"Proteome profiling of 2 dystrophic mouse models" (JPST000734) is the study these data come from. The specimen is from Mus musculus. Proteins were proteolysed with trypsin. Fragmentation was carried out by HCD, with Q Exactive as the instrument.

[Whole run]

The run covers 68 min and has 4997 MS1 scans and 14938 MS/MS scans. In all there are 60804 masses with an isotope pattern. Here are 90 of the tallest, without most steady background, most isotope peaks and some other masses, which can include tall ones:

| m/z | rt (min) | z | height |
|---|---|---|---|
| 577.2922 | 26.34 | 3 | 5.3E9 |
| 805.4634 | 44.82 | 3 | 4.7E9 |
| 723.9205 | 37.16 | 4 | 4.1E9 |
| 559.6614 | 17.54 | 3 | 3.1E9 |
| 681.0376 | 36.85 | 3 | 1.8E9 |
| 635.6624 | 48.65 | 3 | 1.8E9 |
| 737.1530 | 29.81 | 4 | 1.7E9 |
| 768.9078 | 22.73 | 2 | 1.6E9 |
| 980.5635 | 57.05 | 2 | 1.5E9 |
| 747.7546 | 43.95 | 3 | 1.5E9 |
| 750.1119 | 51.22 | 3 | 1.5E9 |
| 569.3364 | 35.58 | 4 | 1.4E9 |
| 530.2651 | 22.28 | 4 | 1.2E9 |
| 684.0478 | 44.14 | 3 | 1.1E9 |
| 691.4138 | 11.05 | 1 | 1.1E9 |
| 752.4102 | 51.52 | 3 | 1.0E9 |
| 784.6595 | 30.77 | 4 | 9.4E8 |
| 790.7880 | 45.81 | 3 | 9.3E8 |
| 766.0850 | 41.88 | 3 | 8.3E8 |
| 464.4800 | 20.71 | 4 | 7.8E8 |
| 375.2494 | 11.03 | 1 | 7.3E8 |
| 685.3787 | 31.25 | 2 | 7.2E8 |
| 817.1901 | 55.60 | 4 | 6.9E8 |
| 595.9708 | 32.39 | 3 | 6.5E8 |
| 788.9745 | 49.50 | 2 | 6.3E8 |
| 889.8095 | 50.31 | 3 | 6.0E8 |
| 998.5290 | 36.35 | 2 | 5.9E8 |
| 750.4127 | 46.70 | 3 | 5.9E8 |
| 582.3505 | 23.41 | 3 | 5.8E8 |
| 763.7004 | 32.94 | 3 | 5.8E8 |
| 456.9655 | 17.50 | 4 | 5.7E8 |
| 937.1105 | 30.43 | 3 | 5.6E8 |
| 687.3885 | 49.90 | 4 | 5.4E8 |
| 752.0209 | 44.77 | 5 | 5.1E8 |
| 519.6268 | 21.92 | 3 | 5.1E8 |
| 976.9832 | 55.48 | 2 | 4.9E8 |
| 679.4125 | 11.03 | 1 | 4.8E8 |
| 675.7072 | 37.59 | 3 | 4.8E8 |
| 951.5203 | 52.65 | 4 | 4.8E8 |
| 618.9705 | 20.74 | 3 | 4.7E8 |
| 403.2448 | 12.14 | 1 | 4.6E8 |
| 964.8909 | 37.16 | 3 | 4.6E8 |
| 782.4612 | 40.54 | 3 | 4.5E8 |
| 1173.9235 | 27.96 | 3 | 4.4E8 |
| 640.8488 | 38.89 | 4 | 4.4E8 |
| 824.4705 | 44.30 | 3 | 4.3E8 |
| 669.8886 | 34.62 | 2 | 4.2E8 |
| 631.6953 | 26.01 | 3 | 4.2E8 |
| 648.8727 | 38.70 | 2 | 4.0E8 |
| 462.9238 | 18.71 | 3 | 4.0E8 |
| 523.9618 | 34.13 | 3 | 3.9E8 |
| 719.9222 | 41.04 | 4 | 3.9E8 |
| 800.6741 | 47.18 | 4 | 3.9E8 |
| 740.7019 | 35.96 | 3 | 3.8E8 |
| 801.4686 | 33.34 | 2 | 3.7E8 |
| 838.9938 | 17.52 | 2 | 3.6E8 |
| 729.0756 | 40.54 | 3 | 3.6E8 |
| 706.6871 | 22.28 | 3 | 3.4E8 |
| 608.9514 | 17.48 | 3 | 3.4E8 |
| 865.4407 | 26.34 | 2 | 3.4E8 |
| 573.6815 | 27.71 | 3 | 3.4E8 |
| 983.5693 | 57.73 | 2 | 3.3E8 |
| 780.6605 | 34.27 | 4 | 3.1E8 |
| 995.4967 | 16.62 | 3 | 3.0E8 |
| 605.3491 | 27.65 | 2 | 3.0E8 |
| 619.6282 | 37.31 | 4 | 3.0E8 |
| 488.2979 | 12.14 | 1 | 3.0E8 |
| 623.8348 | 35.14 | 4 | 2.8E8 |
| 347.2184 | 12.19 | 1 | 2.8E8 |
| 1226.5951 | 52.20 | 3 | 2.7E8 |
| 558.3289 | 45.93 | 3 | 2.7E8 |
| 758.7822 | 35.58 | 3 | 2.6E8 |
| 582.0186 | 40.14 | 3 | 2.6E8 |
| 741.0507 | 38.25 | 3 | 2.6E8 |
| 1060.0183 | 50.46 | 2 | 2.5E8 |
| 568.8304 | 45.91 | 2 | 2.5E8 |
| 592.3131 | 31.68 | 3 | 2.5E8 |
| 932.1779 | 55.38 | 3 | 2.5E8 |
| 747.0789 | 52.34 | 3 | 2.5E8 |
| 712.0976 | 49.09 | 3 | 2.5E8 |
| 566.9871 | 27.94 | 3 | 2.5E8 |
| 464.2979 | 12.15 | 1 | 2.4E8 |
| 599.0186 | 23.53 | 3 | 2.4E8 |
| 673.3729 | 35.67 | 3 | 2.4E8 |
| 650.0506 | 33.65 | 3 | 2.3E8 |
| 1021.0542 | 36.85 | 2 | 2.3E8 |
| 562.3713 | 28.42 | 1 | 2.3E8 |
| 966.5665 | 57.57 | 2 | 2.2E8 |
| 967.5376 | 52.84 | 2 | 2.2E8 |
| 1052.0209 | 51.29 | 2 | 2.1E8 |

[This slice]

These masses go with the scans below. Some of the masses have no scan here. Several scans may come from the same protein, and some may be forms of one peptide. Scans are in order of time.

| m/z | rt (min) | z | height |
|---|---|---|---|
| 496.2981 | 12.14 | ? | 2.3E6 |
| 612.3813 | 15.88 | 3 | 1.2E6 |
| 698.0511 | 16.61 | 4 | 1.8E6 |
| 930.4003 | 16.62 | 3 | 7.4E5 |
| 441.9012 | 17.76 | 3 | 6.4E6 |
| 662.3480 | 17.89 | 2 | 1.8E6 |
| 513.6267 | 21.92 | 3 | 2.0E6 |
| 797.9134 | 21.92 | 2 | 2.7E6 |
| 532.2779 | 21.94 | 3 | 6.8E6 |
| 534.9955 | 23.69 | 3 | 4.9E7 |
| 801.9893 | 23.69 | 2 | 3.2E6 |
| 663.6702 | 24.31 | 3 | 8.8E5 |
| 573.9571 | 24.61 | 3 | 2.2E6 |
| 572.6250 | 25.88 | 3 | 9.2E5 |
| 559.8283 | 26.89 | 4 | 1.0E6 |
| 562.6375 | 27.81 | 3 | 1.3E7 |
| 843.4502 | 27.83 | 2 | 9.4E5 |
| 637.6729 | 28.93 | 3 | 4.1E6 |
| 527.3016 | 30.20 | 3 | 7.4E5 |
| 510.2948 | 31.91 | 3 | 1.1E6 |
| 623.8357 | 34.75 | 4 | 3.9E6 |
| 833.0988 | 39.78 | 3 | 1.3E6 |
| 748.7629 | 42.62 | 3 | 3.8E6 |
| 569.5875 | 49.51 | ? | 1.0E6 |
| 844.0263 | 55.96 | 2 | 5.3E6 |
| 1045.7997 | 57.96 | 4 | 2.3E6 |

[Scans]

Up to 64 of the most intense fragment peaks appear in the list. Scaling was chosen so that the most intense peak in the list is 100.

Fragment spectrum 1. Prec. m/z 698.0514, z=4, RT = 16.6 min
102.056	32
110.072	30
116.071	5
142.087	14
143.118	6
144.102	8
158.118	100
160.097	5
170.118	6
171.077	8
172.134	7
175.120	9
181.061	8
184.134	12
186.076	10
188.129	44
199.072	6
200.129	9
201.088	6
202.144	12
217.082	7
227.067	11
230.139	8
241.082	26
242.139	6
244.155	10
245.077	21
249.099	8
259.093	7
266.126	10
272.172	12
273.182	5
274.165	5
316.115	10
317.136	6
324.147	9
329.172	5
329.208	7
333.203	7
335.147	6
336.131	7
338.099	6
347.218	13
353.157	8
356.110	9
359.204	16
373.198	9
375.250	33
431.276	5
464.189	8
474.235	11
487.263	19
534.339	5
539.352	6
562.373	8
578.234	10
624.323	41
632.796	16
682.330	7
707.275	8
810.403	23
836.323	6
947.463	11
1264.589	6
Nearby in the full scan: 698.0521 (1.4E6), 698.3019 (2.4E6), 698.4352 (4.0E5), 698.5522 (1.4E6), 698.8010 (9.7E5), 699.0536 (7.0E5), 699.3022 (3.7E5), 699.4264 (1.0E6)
Fragment annotation: y1 +R 175.12 | y2 +P 272.17 | y3 +S 359.20 | y4 +Q 487.26 | y5 +H 624.32 | y6 +W 810.40 | y7 +H 947.46 | y7^2 474.24 | y10 +STE 1264.59 | y10^2 632.80 | y11^2 +V 682.33 | b3 +QSH 353.16 | b2-NH3 199.07 | b3-H2O 335.15 | b3-NH3 336.13 | b4-NH3 464.19 | b5-NH3 578.23 | b6-NH3 707.28 | b7-NH3 836.32 | DEA internal 316.12 | Imm-E 102.06 | Imm-H 110.07
Best hit: QSHQNEEEEDEAVSTEHWHQSPR (confidence 0.90)
Source protein: Histidine-rich calcium-binding protein (Hrc, Q9WVE4)

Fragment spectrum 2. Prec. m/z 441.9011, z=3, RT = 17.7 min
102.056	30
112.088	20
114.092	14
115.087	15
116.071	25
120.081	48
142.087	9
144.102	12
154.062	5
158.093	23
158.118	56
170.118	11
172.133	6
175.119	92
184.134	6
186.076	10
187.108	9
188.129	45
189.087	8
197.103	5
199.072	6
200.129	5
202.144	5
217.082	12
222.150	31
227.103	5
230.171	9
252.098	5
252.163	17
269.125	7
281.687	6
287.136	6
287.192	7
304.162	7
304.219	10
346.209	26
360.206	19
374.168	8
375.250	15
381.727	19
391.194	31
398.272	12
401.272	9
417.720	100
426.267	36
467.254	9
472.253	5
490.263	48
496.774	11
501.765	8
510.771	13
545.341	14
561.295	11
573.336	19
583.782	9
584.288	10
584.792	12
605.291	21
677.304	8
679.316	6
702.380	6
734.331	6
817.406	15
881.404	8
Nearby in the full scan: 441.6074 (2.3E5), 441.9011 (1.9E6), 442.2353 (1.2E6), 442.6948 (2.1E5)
Fragment annotation: y1 +R 175.12 | y2 +E 304.16 | y3 +S 391.19 | y4 +V 490.26 | y5 +D 605.29 | y6 +E 734.33 | y7 +F 881.40 | b1 +[TMT6plex]-G 287.19 | b2^2 +R 222.15 | b4^2 +FE 360.21 | b5^2 +D 417.72 | b6^2 +V 467.25 | b7^2 +S 510.77 | y1-NH3 158.09 | y2-NH3 287.14 | y3-NH3 374.17 | y4-H2O 472.25 | b2-NH3 426.27 | b3-NH3 573.34 | b4-NH3 702.38 | b5-NH3 817.41 | b7-H2O^2 501.77 | VS internal 187.11 | SE-CO internal 189.09 | SE-H2O internal 199.07 | SE internal 217.08 | Imm-E 102.06 | Imm-R-NH3 112.09 | Imm-F 120.08 | tag ion 230.17
Best hit: [TMT6plex]-GRFEDVSER (confidence 0.99)
Source protein: Glutathione synthetase (Gss, P51855)

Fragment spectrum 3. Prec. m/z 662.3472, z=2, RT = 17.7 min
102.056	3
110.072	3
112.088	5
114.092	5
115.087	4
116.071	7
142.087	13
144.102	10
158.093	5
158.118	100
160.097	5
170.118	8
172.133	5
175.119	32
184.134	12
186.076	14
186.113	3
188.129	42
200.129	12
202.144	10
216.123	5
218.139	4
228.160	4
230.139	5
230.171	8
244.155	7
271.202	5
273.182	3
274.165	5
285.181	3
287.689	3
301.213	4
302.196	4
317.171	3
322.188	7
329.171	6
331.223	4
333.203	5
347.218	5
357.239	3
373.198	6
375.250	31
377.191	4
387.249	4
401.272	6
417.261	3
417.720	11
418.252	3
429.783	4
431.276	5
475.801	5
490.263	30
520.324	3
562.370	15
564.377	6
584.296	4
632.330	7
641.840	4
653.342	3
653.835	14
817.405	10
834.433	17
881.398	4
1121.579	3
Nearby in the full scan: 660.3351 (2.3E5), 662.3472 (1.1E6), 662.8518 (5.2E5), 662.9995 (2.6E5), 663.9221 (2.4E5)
The same neutral mass as scan 2, at another charge and at about the same time. Recurring here: that scan's b5^2, y1, y4 and y7.
Fragment annotation: y1 +R 175.12 | y4 +VSE 490.26 | y7 +FED 881.40 | b5 834.43 | b5^2 417.72 | y1-NH3 158.09 | b5-NH3 817.41 | a3 562.37 | prec-H2O^2 653.34 | prec-NH3^2 653.84 | Imm-E 102.06 | Imm-R-NH3 112.09 | tag ion 230.17
Best hit: [TMT6plex]-GRFEDVSER (confidence 0.90)
Source protein: Glutathione synthetase (Gss, P51855)

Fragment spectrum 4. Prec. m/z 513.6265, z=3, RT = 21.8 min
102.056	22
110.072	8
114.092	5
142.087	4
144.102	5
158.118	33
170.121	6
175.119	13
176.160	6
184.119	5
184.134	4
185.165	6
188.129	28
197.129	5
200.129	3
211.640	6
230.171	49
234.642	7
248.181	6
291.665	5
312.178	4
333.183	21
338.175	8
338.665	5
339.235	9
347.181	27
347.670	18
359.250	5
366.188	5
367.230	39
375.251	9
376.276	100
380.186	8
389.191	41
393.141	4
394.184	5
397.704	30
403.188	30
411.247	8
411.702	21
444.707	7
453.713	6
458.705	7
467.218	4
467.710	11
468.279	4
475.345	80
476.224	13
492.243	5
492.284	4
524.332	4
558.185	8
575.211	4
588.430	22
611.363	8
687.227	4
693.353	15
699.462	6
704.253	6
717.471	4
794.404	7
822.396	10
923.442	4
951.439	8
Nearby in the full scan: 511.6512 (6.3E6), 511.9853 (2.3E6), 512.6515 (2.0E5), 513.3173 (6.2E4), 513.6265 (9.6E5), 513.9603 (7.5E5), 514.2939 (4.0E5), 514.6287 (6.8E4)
Fragment annotation: y1 +K[TMT6plex] 376.28 | y2 +V 475.35 | y3 +L 588.43 | y4 +E 717.47 | b1 +[TMT6plex]-H 367.23 | b1^2 184.12 | b2 +T 468.28 | b2^2 234.64 | b4 +D[Dehydrated]Q 693.35 | b4^2 347.18 | b5 +E 822.40 | b5^2 411.70 | b6 +E 951.44 | b6^2 476.22 | y1-NH3 359.25 | y4-H2O 699.46 | b4-H2O^2 338.18 | b4-NH3^2 338.67 | b5-NH3^2 403.19 | b6-H2O^2 467.22 | b6-NH3^2 467.71 | a1 339.24 | a5 794.40 | a6 923.44 | Imm-E 102.06 | Imm-H 110.07 | tag ion 230.17
Best hit: [TMT6plex]-HTD[Dehydrated]QEELVK[TMT6plex] (confidence 0.85)
Source protein: Collagen alpha-3(VI) chain (Col6a3, E9PWQ3)

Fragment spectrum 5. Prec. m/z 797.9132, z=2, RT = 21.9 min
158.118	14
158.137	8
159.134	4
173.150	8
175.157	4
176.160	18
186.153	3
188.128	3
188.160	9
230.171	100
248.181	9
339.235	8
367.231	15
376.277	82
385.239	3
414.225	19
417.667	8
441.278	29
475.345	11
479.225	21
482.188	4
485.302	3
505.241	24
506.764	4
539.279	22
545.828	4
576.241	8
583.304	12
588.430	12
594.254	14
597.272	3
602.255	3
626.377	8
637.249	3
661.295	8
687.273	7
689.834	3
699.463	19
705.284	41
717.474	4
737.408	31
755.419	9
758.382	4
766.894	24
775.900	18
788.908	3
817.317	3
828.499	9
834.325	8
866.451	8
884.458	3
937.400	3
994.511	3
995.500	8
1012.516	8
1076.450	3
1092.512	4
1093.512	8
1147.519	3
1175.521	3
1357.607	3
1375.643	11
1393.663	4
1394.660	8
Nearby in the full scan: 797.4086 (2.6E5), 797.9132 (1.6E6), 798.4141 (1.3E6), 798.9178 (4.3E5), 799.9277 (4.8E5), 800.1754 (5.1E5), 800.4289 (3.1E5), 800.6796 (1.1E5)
Against scan 4, the neutral mass is about 55.95 Da heavier. Recurring here: scan 4's b1, y1, y2 and y3.
Fragment annotation: y1 +K[TMT6plex] 376.28 | y2 +V 475.35 | y3 +L 588.43 | y4 +E[Cation:Ca] 755.42 | y5 +E 884.46 | y6 +Q 1012.52 | y6^2 506.76 | b1 +[TMT6plex]-H 367.23 | b3 +TD 583.30 | y4-H2O 737.41 | y5-H2O 866.45 | y6-H2O 994.51 | y6-NH3 995.50 | a1 339.24 | prec-H2O^2 788.91 | tag ion 230.17
Best hit: [TMT6plex]-HTDQEELVK[TMT6plex] with a calcium ion in place of two protons (+37.947 Da); the site is not settled (confidence 0.90)
Source protein: Collagen alpha-3(VI) chain (Col6a3, E9PWQ3)

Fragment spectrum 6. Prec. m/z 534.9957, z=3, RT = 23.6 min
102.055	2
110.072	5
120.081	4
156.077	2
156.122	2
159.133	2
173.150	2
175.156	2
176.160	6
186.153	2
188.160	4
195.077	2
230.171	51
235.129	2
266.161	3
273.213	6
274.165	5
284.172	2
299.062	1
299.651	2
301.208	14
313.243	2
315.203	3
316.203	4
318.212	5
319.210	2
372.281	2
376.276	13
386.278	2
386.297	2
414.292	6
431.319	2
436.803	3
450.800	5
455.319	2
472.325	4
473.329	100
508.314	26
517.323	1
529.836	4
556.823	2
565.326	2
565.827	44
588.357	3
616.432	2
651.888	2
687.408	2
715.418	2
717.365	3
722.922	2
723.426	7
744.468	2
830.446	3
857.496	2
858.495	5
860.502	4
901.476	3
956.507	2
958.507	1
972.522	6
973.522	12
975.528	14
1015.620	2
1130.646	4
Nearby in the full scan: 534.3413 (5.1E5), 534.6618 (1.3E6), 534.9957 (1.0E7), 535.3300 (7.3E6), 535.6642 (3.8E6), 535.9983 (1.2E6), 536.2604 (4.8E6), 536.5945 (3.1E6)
Fragment annotation: y1 +K[TMT6plex] 376.28 | y2 +P 473.33 | y3 +D 588.36 | y7^2 651.89 | b1 +[TMT6plex]-A 301.21 | b2 +L 414.29 | b3^2 +K[TMT6plex] 386.28 | b4^2 +E 450.80 | b5 +D 1015.62 | b5^2 508.31 | b6 +D 1130.65 | b6^2 565.83 | y2-H2O 455.32 | b6-H2O^2 556.82 | a1 273.21 | a2 386.30 | LK[TMT6plex]ED internal 715.42 | K[TMT6plex]EDD internal 717.37 | Imm-E 102.06 | tag ion 230.17
Best hit: [TMT6plex]-ALK[TMT6plex]EDDPK[TMT6plex] (confidence 0.99)
Source protein: COP9 signalosome complex subunit 2 (Cops2, P61202)

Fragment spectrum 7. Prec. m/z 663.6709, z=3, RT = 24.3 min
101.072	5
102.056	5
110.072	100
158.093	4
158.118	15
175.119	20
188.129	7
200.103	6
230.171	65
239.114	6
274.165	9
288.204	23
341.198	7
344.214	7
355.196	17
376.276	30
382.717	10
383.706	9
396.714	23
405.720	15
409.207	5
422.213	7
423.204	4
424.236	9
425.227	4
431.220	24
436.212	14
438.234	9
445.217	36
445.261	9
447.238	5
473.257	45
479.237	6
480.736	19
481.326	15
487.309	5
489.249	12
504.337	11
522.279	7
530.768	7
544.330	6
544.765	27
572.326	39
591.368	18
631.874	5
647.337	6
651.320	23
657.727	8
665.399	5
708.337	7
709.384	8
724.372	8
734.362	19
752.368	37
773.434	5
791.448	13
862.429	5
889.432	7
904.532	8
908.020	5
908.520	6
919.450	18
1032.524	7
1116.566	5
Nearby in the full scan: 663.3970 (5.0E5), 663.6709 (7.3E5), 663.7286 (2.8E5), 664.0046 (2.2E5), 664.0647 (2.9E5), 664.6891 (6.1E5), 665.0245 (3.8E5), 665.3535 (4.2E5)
Fragment annotation: y1 +R 175.12 | y2 +I 288.20 | y5 +TEE 647.34 | y7 +QS 862.43 | y8 +G 919.45 | b1 +[TMT6plex]-N 344.21 | b2 +E 473.26 | b3 +V 572.33 | b4 +H 709.38 | b4^2 355.20 | b5^2 +T 405.72 | b6^2 +M[Oxidation] 479.24 | y1-NH3 158.09 | y7-NH3^2 423.20 | b5-H2O^2 396.71 | a2 445.26 | a3 544.33 | HT internal 239.11 | Imm-Q 101.07 | Imm-E 102.06 | Imm-H 110.07 | tag ion 230.17
Best hit: [TMT6plex]-NEVHTM[Oxidation]LGQSTEEIR (confidence 0.99)
Source protein: Apolipoprotein E (Apoe, P08226)

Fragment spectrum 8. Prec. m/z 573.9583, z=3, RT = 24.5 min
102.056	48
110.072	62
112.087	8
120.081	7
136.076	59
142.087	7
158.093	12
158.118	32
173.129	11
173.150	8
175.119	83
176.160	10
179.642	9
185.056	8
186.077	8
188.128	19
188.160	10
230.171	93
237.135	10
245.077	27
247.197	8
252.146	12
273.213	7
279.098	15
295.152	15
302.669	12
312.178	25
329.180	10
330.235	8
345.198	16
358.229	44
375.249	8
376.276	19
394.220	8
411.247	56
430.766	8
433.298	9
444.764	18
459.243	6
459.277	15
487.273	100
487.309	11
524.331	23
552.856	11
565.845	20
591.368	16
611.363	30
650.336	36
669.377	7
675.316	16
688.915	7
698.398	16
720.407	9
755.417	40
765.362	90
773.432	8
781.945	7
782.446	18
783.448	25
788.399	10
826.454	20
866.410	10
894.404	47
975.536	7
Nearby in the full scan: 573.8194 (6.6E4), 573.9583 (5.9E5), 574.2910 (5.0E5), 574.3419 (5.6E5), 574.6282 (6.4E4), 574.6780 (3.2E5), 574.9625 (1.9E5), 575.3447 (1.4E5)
Fragment annotation: y1 +R 175.12 | y2 +H 312.18 | y3 +V 411.25 | y4 +I 524.33 | y5 +S 611.36 | y6 +S 698.40 | y7 +G 755.42 | y8 +A 826.45 | b1 +[TMT6plex]-Q 358.23 | b2 +E 487.27 | b3 +Y 650.34 | b4 +D 765.36 | b5 +E 894.40 | y1-NH3 158.09 | y2-NH3 295.15 | y3-NH3 394.22 | a1 330.24 | a2 459.28 | a5 866.41 | VH internal 237.14 | DE internal 245.08 | YD internal 279.10 | Imm-E 102.06 | Imm-H 110.07 | Imm-R-NH3 112.09 | Imm-Y 136.08 | tag ion 230.17
Best hit: [TMT6plex]-QEYDEAGSSIVHR (confidence 0.75)

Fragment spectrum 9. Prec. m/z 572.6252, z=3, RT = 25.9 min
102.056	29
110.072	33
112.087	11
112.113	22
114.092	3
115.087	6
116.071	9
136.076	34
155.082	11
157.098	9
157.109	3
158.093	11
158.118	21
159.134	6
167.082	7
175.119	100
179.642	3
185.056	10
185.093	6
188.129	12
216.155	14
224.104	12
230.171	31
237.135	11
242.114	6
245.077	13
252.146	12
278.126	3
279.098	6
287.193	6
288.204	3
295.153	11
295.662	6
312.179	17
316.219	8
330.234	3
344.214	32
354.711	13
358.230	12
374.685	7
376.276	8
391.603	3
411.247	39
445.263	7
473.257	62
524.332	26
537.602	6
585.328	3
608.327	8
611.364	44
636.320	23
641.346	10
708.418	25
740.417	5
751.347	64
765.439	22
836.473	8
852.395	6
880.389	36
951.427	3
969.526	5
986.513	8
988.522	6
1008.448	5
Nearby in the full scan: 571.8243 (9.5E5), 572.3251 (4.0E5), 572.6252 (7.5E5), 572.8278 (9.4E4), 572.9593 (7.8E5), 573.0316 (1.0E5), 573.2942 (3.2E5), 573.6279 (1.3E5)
Fragment annotation: y1 +R 175.12 | y2 +H 312.18 | y3 +V 411.25 | y4 +I 524.33 | y5 +S 611.36 | y6 +P 708.42 | y6^2 354.71 | y7 +G 765.44 | b1 +[TMT6plex]-Q 358.23 | b6 951.43 | b7 +G 1008.45 | y1-H2O 157.11 | y1-NH3 158.09 | y2-NH3 295.15 | a1 330.23 | GPS-H2O internal 224.10 | GPS internal 242.11 | Imm-E 102.06 | Imm-H 110.07 | Imm-R-NH3 112.09 | Imm-Y 136.08 | tag ion 230.17
Best hit: [TMT6plex]-QEYDEGGPSIVHR (confidence 0.99)
Source protein: a variant or close relative of Actin, alpha skeletal muscle (Acta1, P68134)

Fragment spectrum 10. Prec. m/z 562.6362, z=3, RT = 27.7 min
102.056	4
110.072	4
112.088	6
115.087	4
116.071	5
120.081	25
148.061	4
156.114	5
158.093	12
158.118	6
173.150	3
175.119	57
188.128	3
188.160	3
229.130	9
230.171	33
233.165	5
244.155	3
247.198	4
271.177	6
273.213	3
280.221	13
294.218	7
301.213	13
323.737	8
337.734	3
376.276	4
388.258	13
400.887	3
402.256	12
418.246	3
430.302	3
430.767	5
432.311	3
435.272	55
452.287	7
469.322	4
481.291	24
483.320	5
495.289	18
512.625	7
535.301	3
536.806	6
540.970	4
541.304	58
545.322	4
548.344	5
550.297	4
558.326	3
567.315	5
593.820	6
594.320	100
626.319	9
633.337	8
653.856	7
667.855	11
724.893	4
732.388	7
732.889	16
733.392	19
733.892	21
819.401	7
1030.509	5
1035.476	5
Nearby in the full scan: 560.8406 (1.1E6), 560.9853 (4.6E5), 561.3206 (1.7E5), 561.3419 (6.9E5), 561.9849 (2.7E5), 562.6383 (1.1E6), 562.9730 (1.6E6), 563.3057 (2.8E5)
Fragment annotation: y1 +R 175.12 | y3 +FL 435.27 | y4 +D 550.30 | b1^2 +[TMT6plex]-K[TMT6plex] 294.22 | b2^2 +S 337.73 | b3^2 +E 402.26 | b4^2 +G 430.77 | b5^2 +E 495.29 | b7^2 +M[Oxidation]D 626.32 | y1-NH3 158.09 | y2-NH3 271.18 | y3-NH3 418.25 | y5-CH4SO 633.34 | y7-CH4SO 819.40 | y9-CH4SO 1035.48 | prec-CH4SO^3 541.30 | Imm-E 102.06 | Imm-R-NH3 112.09 | Imm-F 120.08 | tag ion 230.17
Best hit: [TMT6plex]-K[TMT6plex]SEGEM[Oxidation]DFLR (confidence 0.99)
Source protein: Eukaryotic translation initiation factor 3 subunit L (Eif3l, Q8QZY1)

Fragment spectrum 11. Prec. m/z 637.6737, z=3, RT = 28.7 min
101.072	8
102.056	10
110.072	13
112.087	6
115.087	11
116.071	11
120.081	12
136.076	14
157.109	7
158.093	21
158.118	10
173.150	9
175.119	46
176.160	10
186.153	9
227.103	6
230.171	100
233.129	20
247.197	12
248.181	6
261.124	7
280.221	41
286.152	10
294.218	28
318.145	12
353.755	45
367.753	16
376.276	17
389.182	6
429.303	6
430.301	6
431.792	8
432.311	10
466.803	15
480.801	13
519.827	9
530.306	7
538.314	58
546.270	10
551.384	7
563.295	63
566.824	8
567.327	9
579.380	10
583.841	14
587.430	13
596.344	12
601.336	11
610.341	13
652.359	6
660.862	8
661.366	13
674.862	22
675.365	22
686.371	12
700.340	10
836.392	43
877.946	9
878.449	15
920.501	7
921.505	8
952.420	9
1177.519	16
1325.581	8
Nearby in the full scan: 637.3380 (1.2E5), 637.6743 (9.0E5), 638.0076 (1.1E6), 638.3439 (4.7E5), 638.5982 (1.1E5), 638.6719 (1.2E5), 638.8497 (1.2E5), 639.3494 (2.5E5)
Fragment annotation: y1 +R 175.12 | y5 563.30 | y8 +GSE 836.39 | y11 +PED 1177.52 | b1 +[TMT6plex]-K[TMT6plex] 587.43 | b1^2 294.22 | b2^2 +F 367.75 | b4^2 +PE 480.80 | b5^2 +D 538.31 | b6^2 +G 566.82 | b7^2 +S 610.34 | b8^2 +E 674.86 | y1-H2O 157.11 | y1-NH3 158.09 | y3-NH3 286.15 | y5-NH3 546.27 | b7-H2O^2 601.34 | PE internal 227.10 | PY-CO internal 233.13 | PY internal 261.12 | PYG internal 318.15 | PYGA internal 389.18 | Imm-E 102.06 | Imm-R-NH3 112.09 | Imm-F 120.08 | Imm-Y 136.08 | tag ion 230.17 | b6^2 13C 567.33 | b8^2 13C 675.37
Best hit: [TMT6plex]-K[TMT6plex]FPEDGSEPYGAR (confidence 0.99)
Source protein: Fructose-1,6-bisphosphatase isozyme 2 (Fbp2, P70695)

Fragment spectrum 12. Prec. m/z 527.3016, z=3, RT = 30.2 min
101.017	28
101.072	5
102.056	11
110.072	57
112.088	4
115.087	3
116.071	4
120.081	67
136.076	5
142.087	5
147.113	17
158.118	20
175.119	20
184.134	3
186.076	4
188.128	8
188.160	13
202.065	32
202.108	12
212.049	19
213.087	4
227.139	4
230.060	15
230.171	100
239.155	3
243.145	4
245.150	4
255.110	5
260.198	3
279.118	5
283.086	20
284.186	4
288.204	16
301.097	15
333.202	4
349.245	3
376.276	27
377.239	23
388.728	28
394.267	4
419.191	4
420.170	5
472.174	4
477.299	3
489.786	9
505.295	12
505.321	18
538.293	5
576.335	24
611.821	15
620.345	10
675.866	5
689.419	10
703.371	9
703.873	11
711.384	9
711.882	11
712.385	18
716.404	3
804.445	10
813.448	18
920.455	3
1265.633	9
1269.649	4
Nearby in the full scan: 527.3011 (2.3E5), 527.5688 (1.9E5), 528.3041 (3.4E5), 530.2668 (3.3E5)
Fragment annotation: y1 +K[TMT6plex] 376.28 | y2 +E 505.32 | y3 +D 620.35 | y4^2 +R 388.73 | b1 +[TMT6plex]-F 377.24 | b2 +Q 505.30 | b3 +A 576.34 | b4 +L 689.42 | b5 +D 804.45 | b7^2 +RD 538.29 | a1 349.25 | a2 477.30 | Imm-Q 101.07 | Imm-E 102.06 | Imm-R-NH3 112.09 | Imm-F 120.08 | tag ion 230.17
Best hit: [TMT6plex]-FQALDRDEK[TMT6plex] (confidence 0.99)
Source protein: Calcineurin B homologous protein 2 (Chp2, Q9D869)

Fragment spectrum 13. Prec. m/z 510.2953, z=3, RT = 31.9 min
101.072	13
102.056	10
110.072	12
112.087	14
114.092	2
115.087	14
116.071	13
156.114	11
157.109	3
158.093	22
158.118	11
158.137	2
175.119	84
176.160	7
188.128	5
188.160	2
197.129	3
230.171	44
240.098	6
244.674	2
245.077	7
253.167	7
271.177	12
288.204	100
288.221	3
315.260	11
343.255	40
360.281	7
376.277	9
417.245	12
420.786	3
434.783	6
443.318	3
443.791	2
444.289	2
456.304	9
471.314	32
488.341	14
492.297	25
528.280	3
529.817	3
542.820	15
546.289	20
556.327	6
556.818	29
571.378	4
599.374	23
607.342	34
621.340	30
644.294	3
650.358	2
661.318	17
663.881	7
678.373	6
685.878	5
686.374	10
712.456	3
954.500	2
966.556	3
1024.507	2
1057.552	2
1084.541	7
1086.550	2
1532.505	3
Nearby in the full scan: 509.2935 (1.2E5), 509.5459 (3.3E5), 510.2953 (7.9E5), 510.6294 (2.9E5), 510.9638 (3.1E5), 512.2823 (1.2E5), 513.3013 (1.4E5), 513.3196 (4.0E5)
Fragment annotation: y1 +R 175.12 | y2 +L 288.20 | y3 +E 417.25 | y4 +E 546.29 | y5 +D 661.32 | b1 +[TMT6plex]-L 343.26 | b2 +Q 471.31 | b3 +Q 599.37 | b4 +L 712.46 | b5^2 +R 434.78 | b6^2 +D 492.30 | b7^2 +E 556.82 | b8^2 +E 621.34 | y1-H2O 157.11 | y1-NH3 158.09 | y2-NH3 271.18 | y4-H2O 528.28 | y5-NH3 644.29 | b6-NH3 966.56 | a1 315.26 | a2 443.32 | a3 571.38 | DE internal 245.08 | Imm-Q 101.07 | Imm-E 102.06 | Imm-R-NH3 112.09 | tag ion 230.17
Best hit: [TMT6plex]-LQQLRDEELR (confidence 0.99)
Source protein: Unconventional myosin-X (Myo10, F8VQB6)

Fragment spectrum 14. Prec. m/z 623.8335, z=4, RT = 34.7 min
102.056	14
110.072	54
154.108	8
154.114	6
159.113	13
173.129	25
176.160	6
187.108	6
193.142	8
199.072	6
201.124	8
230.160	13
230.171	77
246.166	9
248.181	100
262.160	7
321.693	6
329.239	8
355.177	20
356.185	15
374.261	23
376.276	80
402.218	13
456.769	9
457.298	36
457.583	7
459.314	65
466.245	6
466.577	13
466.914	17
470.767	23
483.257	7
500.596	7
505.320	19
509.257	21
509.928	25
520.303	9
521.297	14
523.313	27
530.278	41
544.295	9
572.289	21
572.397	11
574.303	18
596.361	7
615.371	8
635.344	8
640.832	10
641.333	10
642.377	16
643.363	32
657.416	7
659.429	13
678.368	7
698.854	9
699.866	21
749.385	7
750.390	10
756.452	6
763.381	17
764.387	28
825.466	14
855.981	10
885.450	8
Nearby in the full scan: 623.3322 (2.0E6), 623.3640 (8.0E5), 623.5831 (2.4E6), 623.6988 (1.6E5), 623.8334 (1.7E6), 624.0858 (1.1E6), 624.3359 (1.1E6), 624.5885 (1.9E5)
Fragment annotation: y1 +K[TMT6plex] 376.28 | y2 +E 505.32 | y3 +H 642.38 | y3^2 321.69 | y6^2 +GEH 483.26 | y9^2 +SVE 640.83 | b2 +[TMT6plex]-GD 402.22 | b3 +Q 530.28 | b4 +L 643.36 | b5 +L 756.45 | b6-H2O 825.47 | a4 615.37 | Imm-E 102.06 | Imm-H 110.07 | tag ion 230.17 | y9^2 13C 641.33
Best hit: [TMT6plex]-GDQLLSVNGVSVEGEHHEK[TMT6plex] (confidence 0.99)
Source protein: Protein lin-7 homolog A (Lin7a, Q8JZS0) (or a close relative)

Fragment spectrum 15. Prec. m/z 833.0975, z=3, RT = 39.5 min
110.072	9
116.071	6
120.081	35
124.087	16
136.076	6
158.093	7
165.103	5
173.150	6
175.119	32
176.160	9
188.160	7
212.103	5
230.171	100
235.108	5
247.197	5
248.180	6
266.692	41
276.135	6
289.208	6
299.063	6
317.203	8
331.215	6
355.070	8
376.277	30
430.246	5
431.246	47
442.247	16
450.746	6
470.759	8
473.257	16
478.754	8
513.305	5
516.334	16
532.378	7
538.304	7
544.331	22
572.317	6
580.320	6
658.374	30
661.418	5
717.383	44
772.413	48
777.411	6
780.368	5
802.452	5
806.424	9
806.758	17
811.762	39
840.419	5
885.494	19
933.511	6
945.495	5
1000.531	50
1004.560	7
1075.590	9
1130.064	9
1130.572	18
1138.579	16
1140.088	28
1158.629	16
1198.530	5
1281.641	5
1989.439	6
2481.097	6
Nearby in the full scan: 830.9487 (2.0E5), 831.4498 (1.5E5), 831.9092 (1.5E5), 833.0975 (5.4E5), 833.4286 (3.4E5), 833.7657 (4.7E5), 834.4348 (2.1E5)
Fragment annotation: y1 +R 175.12 | y2 +K[TMT6plex] 532.38 | y2^2 266.69 | y3 +E 661.42 | y3^2 331.22 | y5 +E[Methyl]E 933.51 | y6 +A 1004.56 | y7 +A 1075.59 | y7^2 538.30 | b1 +[TMT6plex]-S 317.20 | b2 +N 431.25 | b3 +L 544.33 | b4 +N 658.37 | b5 +N 772.41 | b6 +I 885.49 | b7 +D 1000.53 | y1-NH3 158.09 | y8-CH4SO 1158.63 | b8-NH3 1130.57 | a1 289.21 | a3 516.33 | prec-CH4SO^3 811.76 | FQ internal 276.14 | Imm-F 120.08 | tag ion 230.17
Best hit: [TMT6plex]-SNLNNIDFQM[Oxidation]AAE[Methyl]EEK[TMT6plex]R (confidence 0.45) or [TMT6plex]-SNLNNIDFQM[Oxidation]AAEE[Methyl]EK[TMT6plex]R (confidence 0.45)
Source protein: Adenylosuccinate lyase (Adsl, P54822)

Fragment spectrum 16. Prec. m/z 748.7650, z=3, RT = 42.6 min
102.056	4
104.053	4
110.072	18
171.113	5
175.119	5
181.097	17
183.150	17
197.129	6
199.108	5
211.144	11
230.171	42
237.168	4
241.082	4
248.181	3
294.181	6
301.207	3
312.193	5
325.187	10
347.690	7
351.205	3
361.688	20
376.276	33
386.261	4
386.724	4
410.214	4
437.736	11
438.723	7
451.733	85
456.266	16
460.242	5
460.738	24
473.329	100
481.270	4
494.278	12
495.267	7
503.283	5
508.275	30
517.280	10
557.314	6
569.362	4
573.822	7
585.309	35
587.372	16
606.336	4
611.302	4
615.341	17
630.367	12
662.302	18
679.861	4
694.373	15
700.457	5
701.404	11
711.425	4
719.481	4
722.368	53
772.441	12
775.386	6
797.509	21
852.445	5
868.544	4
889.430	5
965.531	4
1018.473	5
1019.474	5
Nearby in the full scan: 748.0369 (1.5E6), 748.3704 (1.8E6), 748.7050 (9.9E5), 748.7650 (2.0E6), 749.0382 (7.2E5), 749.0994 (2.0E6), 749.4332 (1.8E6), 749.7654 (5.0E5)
Fragment annotation: y1 +K[TMT6plex] 376.28 | y2 +P 473.33 | y2^2 237.17 | y3 +N 587.37 | y4 +L 700.46 | y5 +P 797.51 | y6 +A 868.54 | b2 +[TMT6plex]-PE 456.27 | b3 +E 585.31 | b4 +H 722.37 | b4^2 361.69 | b5^2 +P 410.21 | b6^2 +T 460.74 | b7^2 +L 517.28 | b8^2 +L 573.82 | y3-H2O 569.36 | b6-H2O^2 451.73 | b7-H2O^2 508.28 | b9-H2O^2 615.34 | b10-H2O^2 679.86 | a3 557.31 | a4 694.37 | PT-CO internal 171.11 | PT-H2O internal 181.10 | PL-CO internal 183.15 | PT internal 199.11 | PL internal 211.14 | PTL-H2O internal 294.18 | PTL internal 312.19 | PLN internal 325.19 | Imm-E 102.06 | Imm-H 110.07 | tag ion 230.17
Best hit: [TMT6plex]-PEEHPTLLTEAPLNPK[TMT6plex] (confidence 0.99)
Source protein: Actin, alpha skeletal muscle (Acta1, P68134) (or a close relative)

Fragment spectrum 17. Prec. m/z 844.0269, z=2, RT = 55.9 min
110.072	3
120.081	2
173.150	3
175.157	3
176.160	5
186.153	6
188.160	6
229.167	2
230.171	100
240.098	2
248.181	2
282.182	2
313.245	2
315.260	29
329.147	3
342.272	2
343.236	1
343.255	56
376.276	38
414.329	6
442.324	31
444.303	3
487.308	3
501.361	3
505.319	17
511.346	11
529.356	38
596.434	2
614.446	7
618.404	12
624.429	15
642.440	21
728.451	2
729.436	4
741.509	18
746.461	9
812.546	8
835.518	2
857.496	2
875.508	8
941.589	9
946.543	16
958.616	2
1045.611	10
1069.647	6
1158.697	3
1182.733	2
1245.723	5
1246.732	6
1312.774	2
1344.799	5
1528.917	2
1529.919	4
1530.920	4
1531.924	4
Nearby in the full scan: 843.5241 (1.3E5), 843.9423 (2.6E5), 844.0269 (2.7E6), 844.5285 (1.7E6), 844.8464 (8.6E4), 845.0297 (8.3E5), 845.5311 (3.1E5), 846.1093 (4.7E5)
Fragment annotation: y1 +K[TMT6plex] 376.28 | y2 +E 505.32 | y3 +L 618.40 | y4 +Q 746.46 | y5 +E 875.51 | y6 +A 946.54 | y7 +V 1045.61 | y8 +I 1158.70 | y9 +S 1245.72 | y10 +V 1344.80 | b1 +[TMT6plex]-L 343.26 | b2 +V 442.32 | b3 +S 529.36 | b4 +I 642.44 | b5 +V 741.51 | b6 +A 812.55 | b7 +E 941.59 | b8 +Q 1069.65 | b9 +L 1182.73 | y2-H2O 487.31 | y4-H2O 728.45 | y4-NH3 729.44 | y5-H2O 857.50 | b3-H2O 511.35 | b4-H2O 624.43 | a1 315.26 | a2 414.33 | a3 501.36 | a4 614.45 | prec-NH3^2 835.52 | AEQ internal 329.15 | tag ion 230.17 | y9 13C 1246.73
Best hit: [TMT6plex]-LVSIVAEQLEK[TMT6plex] (confidence 0.99)
Source protein: UDP-N-acetylglucosamine--peptide N-acetylglucosaminyltransferase 110 kDa subunit (Ogt, Q8CGY8)

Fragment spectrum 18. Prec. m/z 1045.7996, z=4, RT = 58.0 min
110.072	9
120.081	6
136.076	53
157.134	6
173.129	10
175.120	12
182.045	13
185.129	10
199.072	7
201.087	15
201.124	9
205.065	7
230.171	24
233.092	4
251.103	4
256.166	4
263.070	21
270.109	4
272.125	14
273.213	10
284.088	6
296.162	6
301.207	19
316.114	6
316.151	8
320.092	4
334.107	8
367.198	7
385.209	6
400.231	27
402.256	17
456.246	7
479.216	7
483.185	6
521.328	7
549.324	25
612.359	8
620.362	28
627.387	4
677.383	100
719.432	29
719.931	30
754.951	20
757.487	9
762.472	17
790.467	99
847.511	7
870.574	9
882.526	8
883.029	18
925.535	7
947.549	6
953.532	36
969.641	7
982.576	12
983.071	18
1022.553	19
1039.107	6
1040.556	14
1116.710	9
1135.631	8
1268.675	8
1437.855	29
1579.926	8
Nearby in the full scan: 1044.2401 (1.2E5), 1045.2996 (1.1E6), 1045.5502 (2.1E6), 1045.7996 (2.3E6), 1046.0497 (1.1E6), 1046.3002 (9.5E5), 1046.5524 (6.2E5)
Fragment annotation: y1 +R 175.12 | y3 +PQ 400.23 | y4 +K[TMT6plex] 757.49 | y5 +L 870.57 | y6 +V 969.64 | y7 +F 1116.71 | y8^2 +H 627.39 | y10 +PS 1437.86 | y10^2 719.43 | y11^2 +A 754.95 | y12 +A 1579.93 | y14^2 +AL 882.53 | y16^2 +AE 982.58 | y17^2 +I 1039.11 | b1 +[TMT6plex]-A 301.21 | b2 +T 402.26 | b3 +F 549.32 | b4 +A 620.36 | b5 +G 677.38 | b6 +L 790.47 | b7 +Y 953.53 | b8 +S 1040.56 | b10 +LD 1268.68 | b8-H2O 1022.55 | b9-H2O 1135.63 | a1 273.21 | a3 521.33 | a6 762.47 | a7 925.54 | AI-CO internal 157.13 | SL-CO internal 173.13 | AI internal 185.13 | AE internal 201.09 | SL internal 201.12 | M[Oxidation]G internal 205.07 | YS-H2O internal 233.09 | YS internal 251.10 | AIA internal 256.17 | DM[Oxidation] internal 263.07 | AEA internal 272.13 | GEE internal 316.11 | SLD internal 316.15 | DM[Oxidation]G internal 320.09 | M[Oxidation]GE internal 334.11 | AIAE internal 385.21 | YSLD internal 479.22 | Imm-H 110.07 | Imm-F 120.08 | Imm-Y 136.08 | tag ion 230.17 | y10^2 13C 719.93 | y14^2 13C 883.03 | y16^2 13C 983.07
Best hit: [TMT6plex]-ATFAGLYSLDM[Oxidation]GEEGDQAIAEALAAPSHFVLK[TMT6plex]PQR with an M+2 precursor (confidence 0.98)
Source protein: Glutathione synthetase (Gss, P51855)

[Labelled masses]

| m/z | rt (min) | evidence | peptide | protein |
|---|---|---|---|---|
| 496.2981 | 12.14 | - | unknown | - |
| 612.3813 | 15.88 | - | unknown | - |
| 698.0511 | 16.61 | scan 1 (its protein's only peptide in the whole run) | QSHQNEEEEDEAVSTEHWHQSPR | Hrc (rests on one peptide) |
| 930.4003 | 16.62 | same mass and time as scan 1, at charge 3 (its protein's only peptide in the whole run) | QSHQNEEEEDEAVSTEHWHQSPR | Hrc (rests on one peptide) |
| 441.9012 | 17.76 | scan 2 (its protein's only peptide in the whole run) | [TMT6plex]-GRFEDVSER | Gss (rests on one peptide) |
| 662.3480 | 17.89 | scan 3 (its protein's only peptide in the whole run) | [TMT6plex]-GRFEDVSER | Gss (rests on one peptide) |
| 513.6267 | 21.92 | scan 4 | [TMT6plex]-HTD[Dehydrated]QEELVK[TMT6plex] | Col6a3 |
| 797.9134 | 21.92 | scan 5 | [TMT6plex]-HTDQEELVK[TMT6plex] with a calcium ion in place of two protons (+37.947 Da) (unlocalised) | Col6a3 |
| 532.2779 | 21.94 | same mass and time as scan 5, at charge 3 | [TMT6plex]-HTDQEELVK[TMT6plex] with a calcium ion in place of two protons (+37.947 Da) (unlocalised) | Col6a3 |
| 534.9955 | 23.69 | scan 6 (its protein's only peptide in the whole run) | [TMT6plex]-ALK[TMT6plex]EDDPK[TMT6plex] | Cops2 (rests on one peptide) |
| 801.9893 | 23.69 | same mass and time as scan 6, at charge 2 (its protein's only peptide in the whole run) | [TMT6plex]-ALK[TMT6plex]EDDPK[TMT6plex] | Cops2 (rests on one peptide) |
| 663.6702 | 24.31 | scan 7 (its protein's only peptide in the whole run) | [TMT6plex]-NEVHTM[Oxidation]LGQSTEEIR | Apoe (rests on one peptide) |
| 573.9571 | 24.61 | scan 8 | [TMT6plex]-QEYDEAGSSIVHR (uncertain) | - |
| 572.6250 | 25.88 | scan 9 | [TMT6plex]-QEYDEGGPSIVHR | a variant or close relative of Acta1 |
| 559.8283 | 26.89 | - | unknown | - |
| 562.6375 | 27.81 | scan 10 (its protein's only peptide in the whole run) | [TMT6plex]-K[TMT6plex]SEGEM[Oxidation]DFLR | Eif3l (rests on one peptide) |
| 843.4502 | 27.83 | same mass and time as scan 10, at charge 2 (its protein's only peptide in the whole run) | [TMT6plex]-K[TMT6plex]SEGEM[Oxidation]DFLR | Eif3l (rests on one peptide) |
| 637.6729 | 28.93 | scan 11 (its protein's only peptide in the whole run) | [TMT6plex]-K[TMT6plex]FPEDGSEPYGAR | Fbp2 (rests on one peptide) |
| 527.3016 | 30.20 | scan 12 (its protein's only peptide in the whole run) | [TMT6plex]-FQALDRDEK[TMT6plex] | Chp2 (rests on one peptide) |
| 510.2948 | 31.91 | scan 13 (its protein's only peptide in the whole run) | [TMT6plex]-LQQLRDEELR | Myo10 (rests on one peptide) |
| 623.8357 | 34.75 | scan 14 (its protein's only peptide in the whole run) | [TMT6plex]-GDQLLSVNGVSVEGEHHEK[TMT6plex] | Lin7a (or a close relative) (rests on one peptide) |
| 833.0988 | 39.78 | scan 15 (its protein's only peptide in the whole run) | [TMT6plex]-SNLNNIDFQM[Oxidation]AAE[Methyl]EEK[TMT6plex]R (site uncertain) | Adsl (rests on one peptide) |
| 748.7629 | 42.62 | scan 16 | [TMT6plex]-PEEHPTLLTEAPLNPK[TMT6plex] | Acta1 (or a close relative) |
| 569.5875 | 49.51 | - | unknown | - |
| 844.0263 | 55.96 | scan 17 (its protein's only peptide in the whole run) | [TMT6plex]-LVSIVAEQLEK[TMT6plex] | Ogt (rests on one peptide) |
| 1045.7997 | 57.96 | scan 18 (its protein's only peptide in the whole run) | [TMT6plex]-ATFAGLYSLDM[Oxidation]GEEGDQAIAEALAAPSHFVLK[TMT6plex]PQR with an M+2 precursor | Gss (rests on one peptide) |

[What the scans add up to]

- Scans 2, 3 and 18: 2 peptides of Glutathione synthetase (Gss, P51855). These scans cover residues 237-245 and 333-367 of its 474 residues.
- Scans 9 and 16: 2 peptides of Actin, alpha skeletal muscle (Acta1, P68134) or of its close relatives.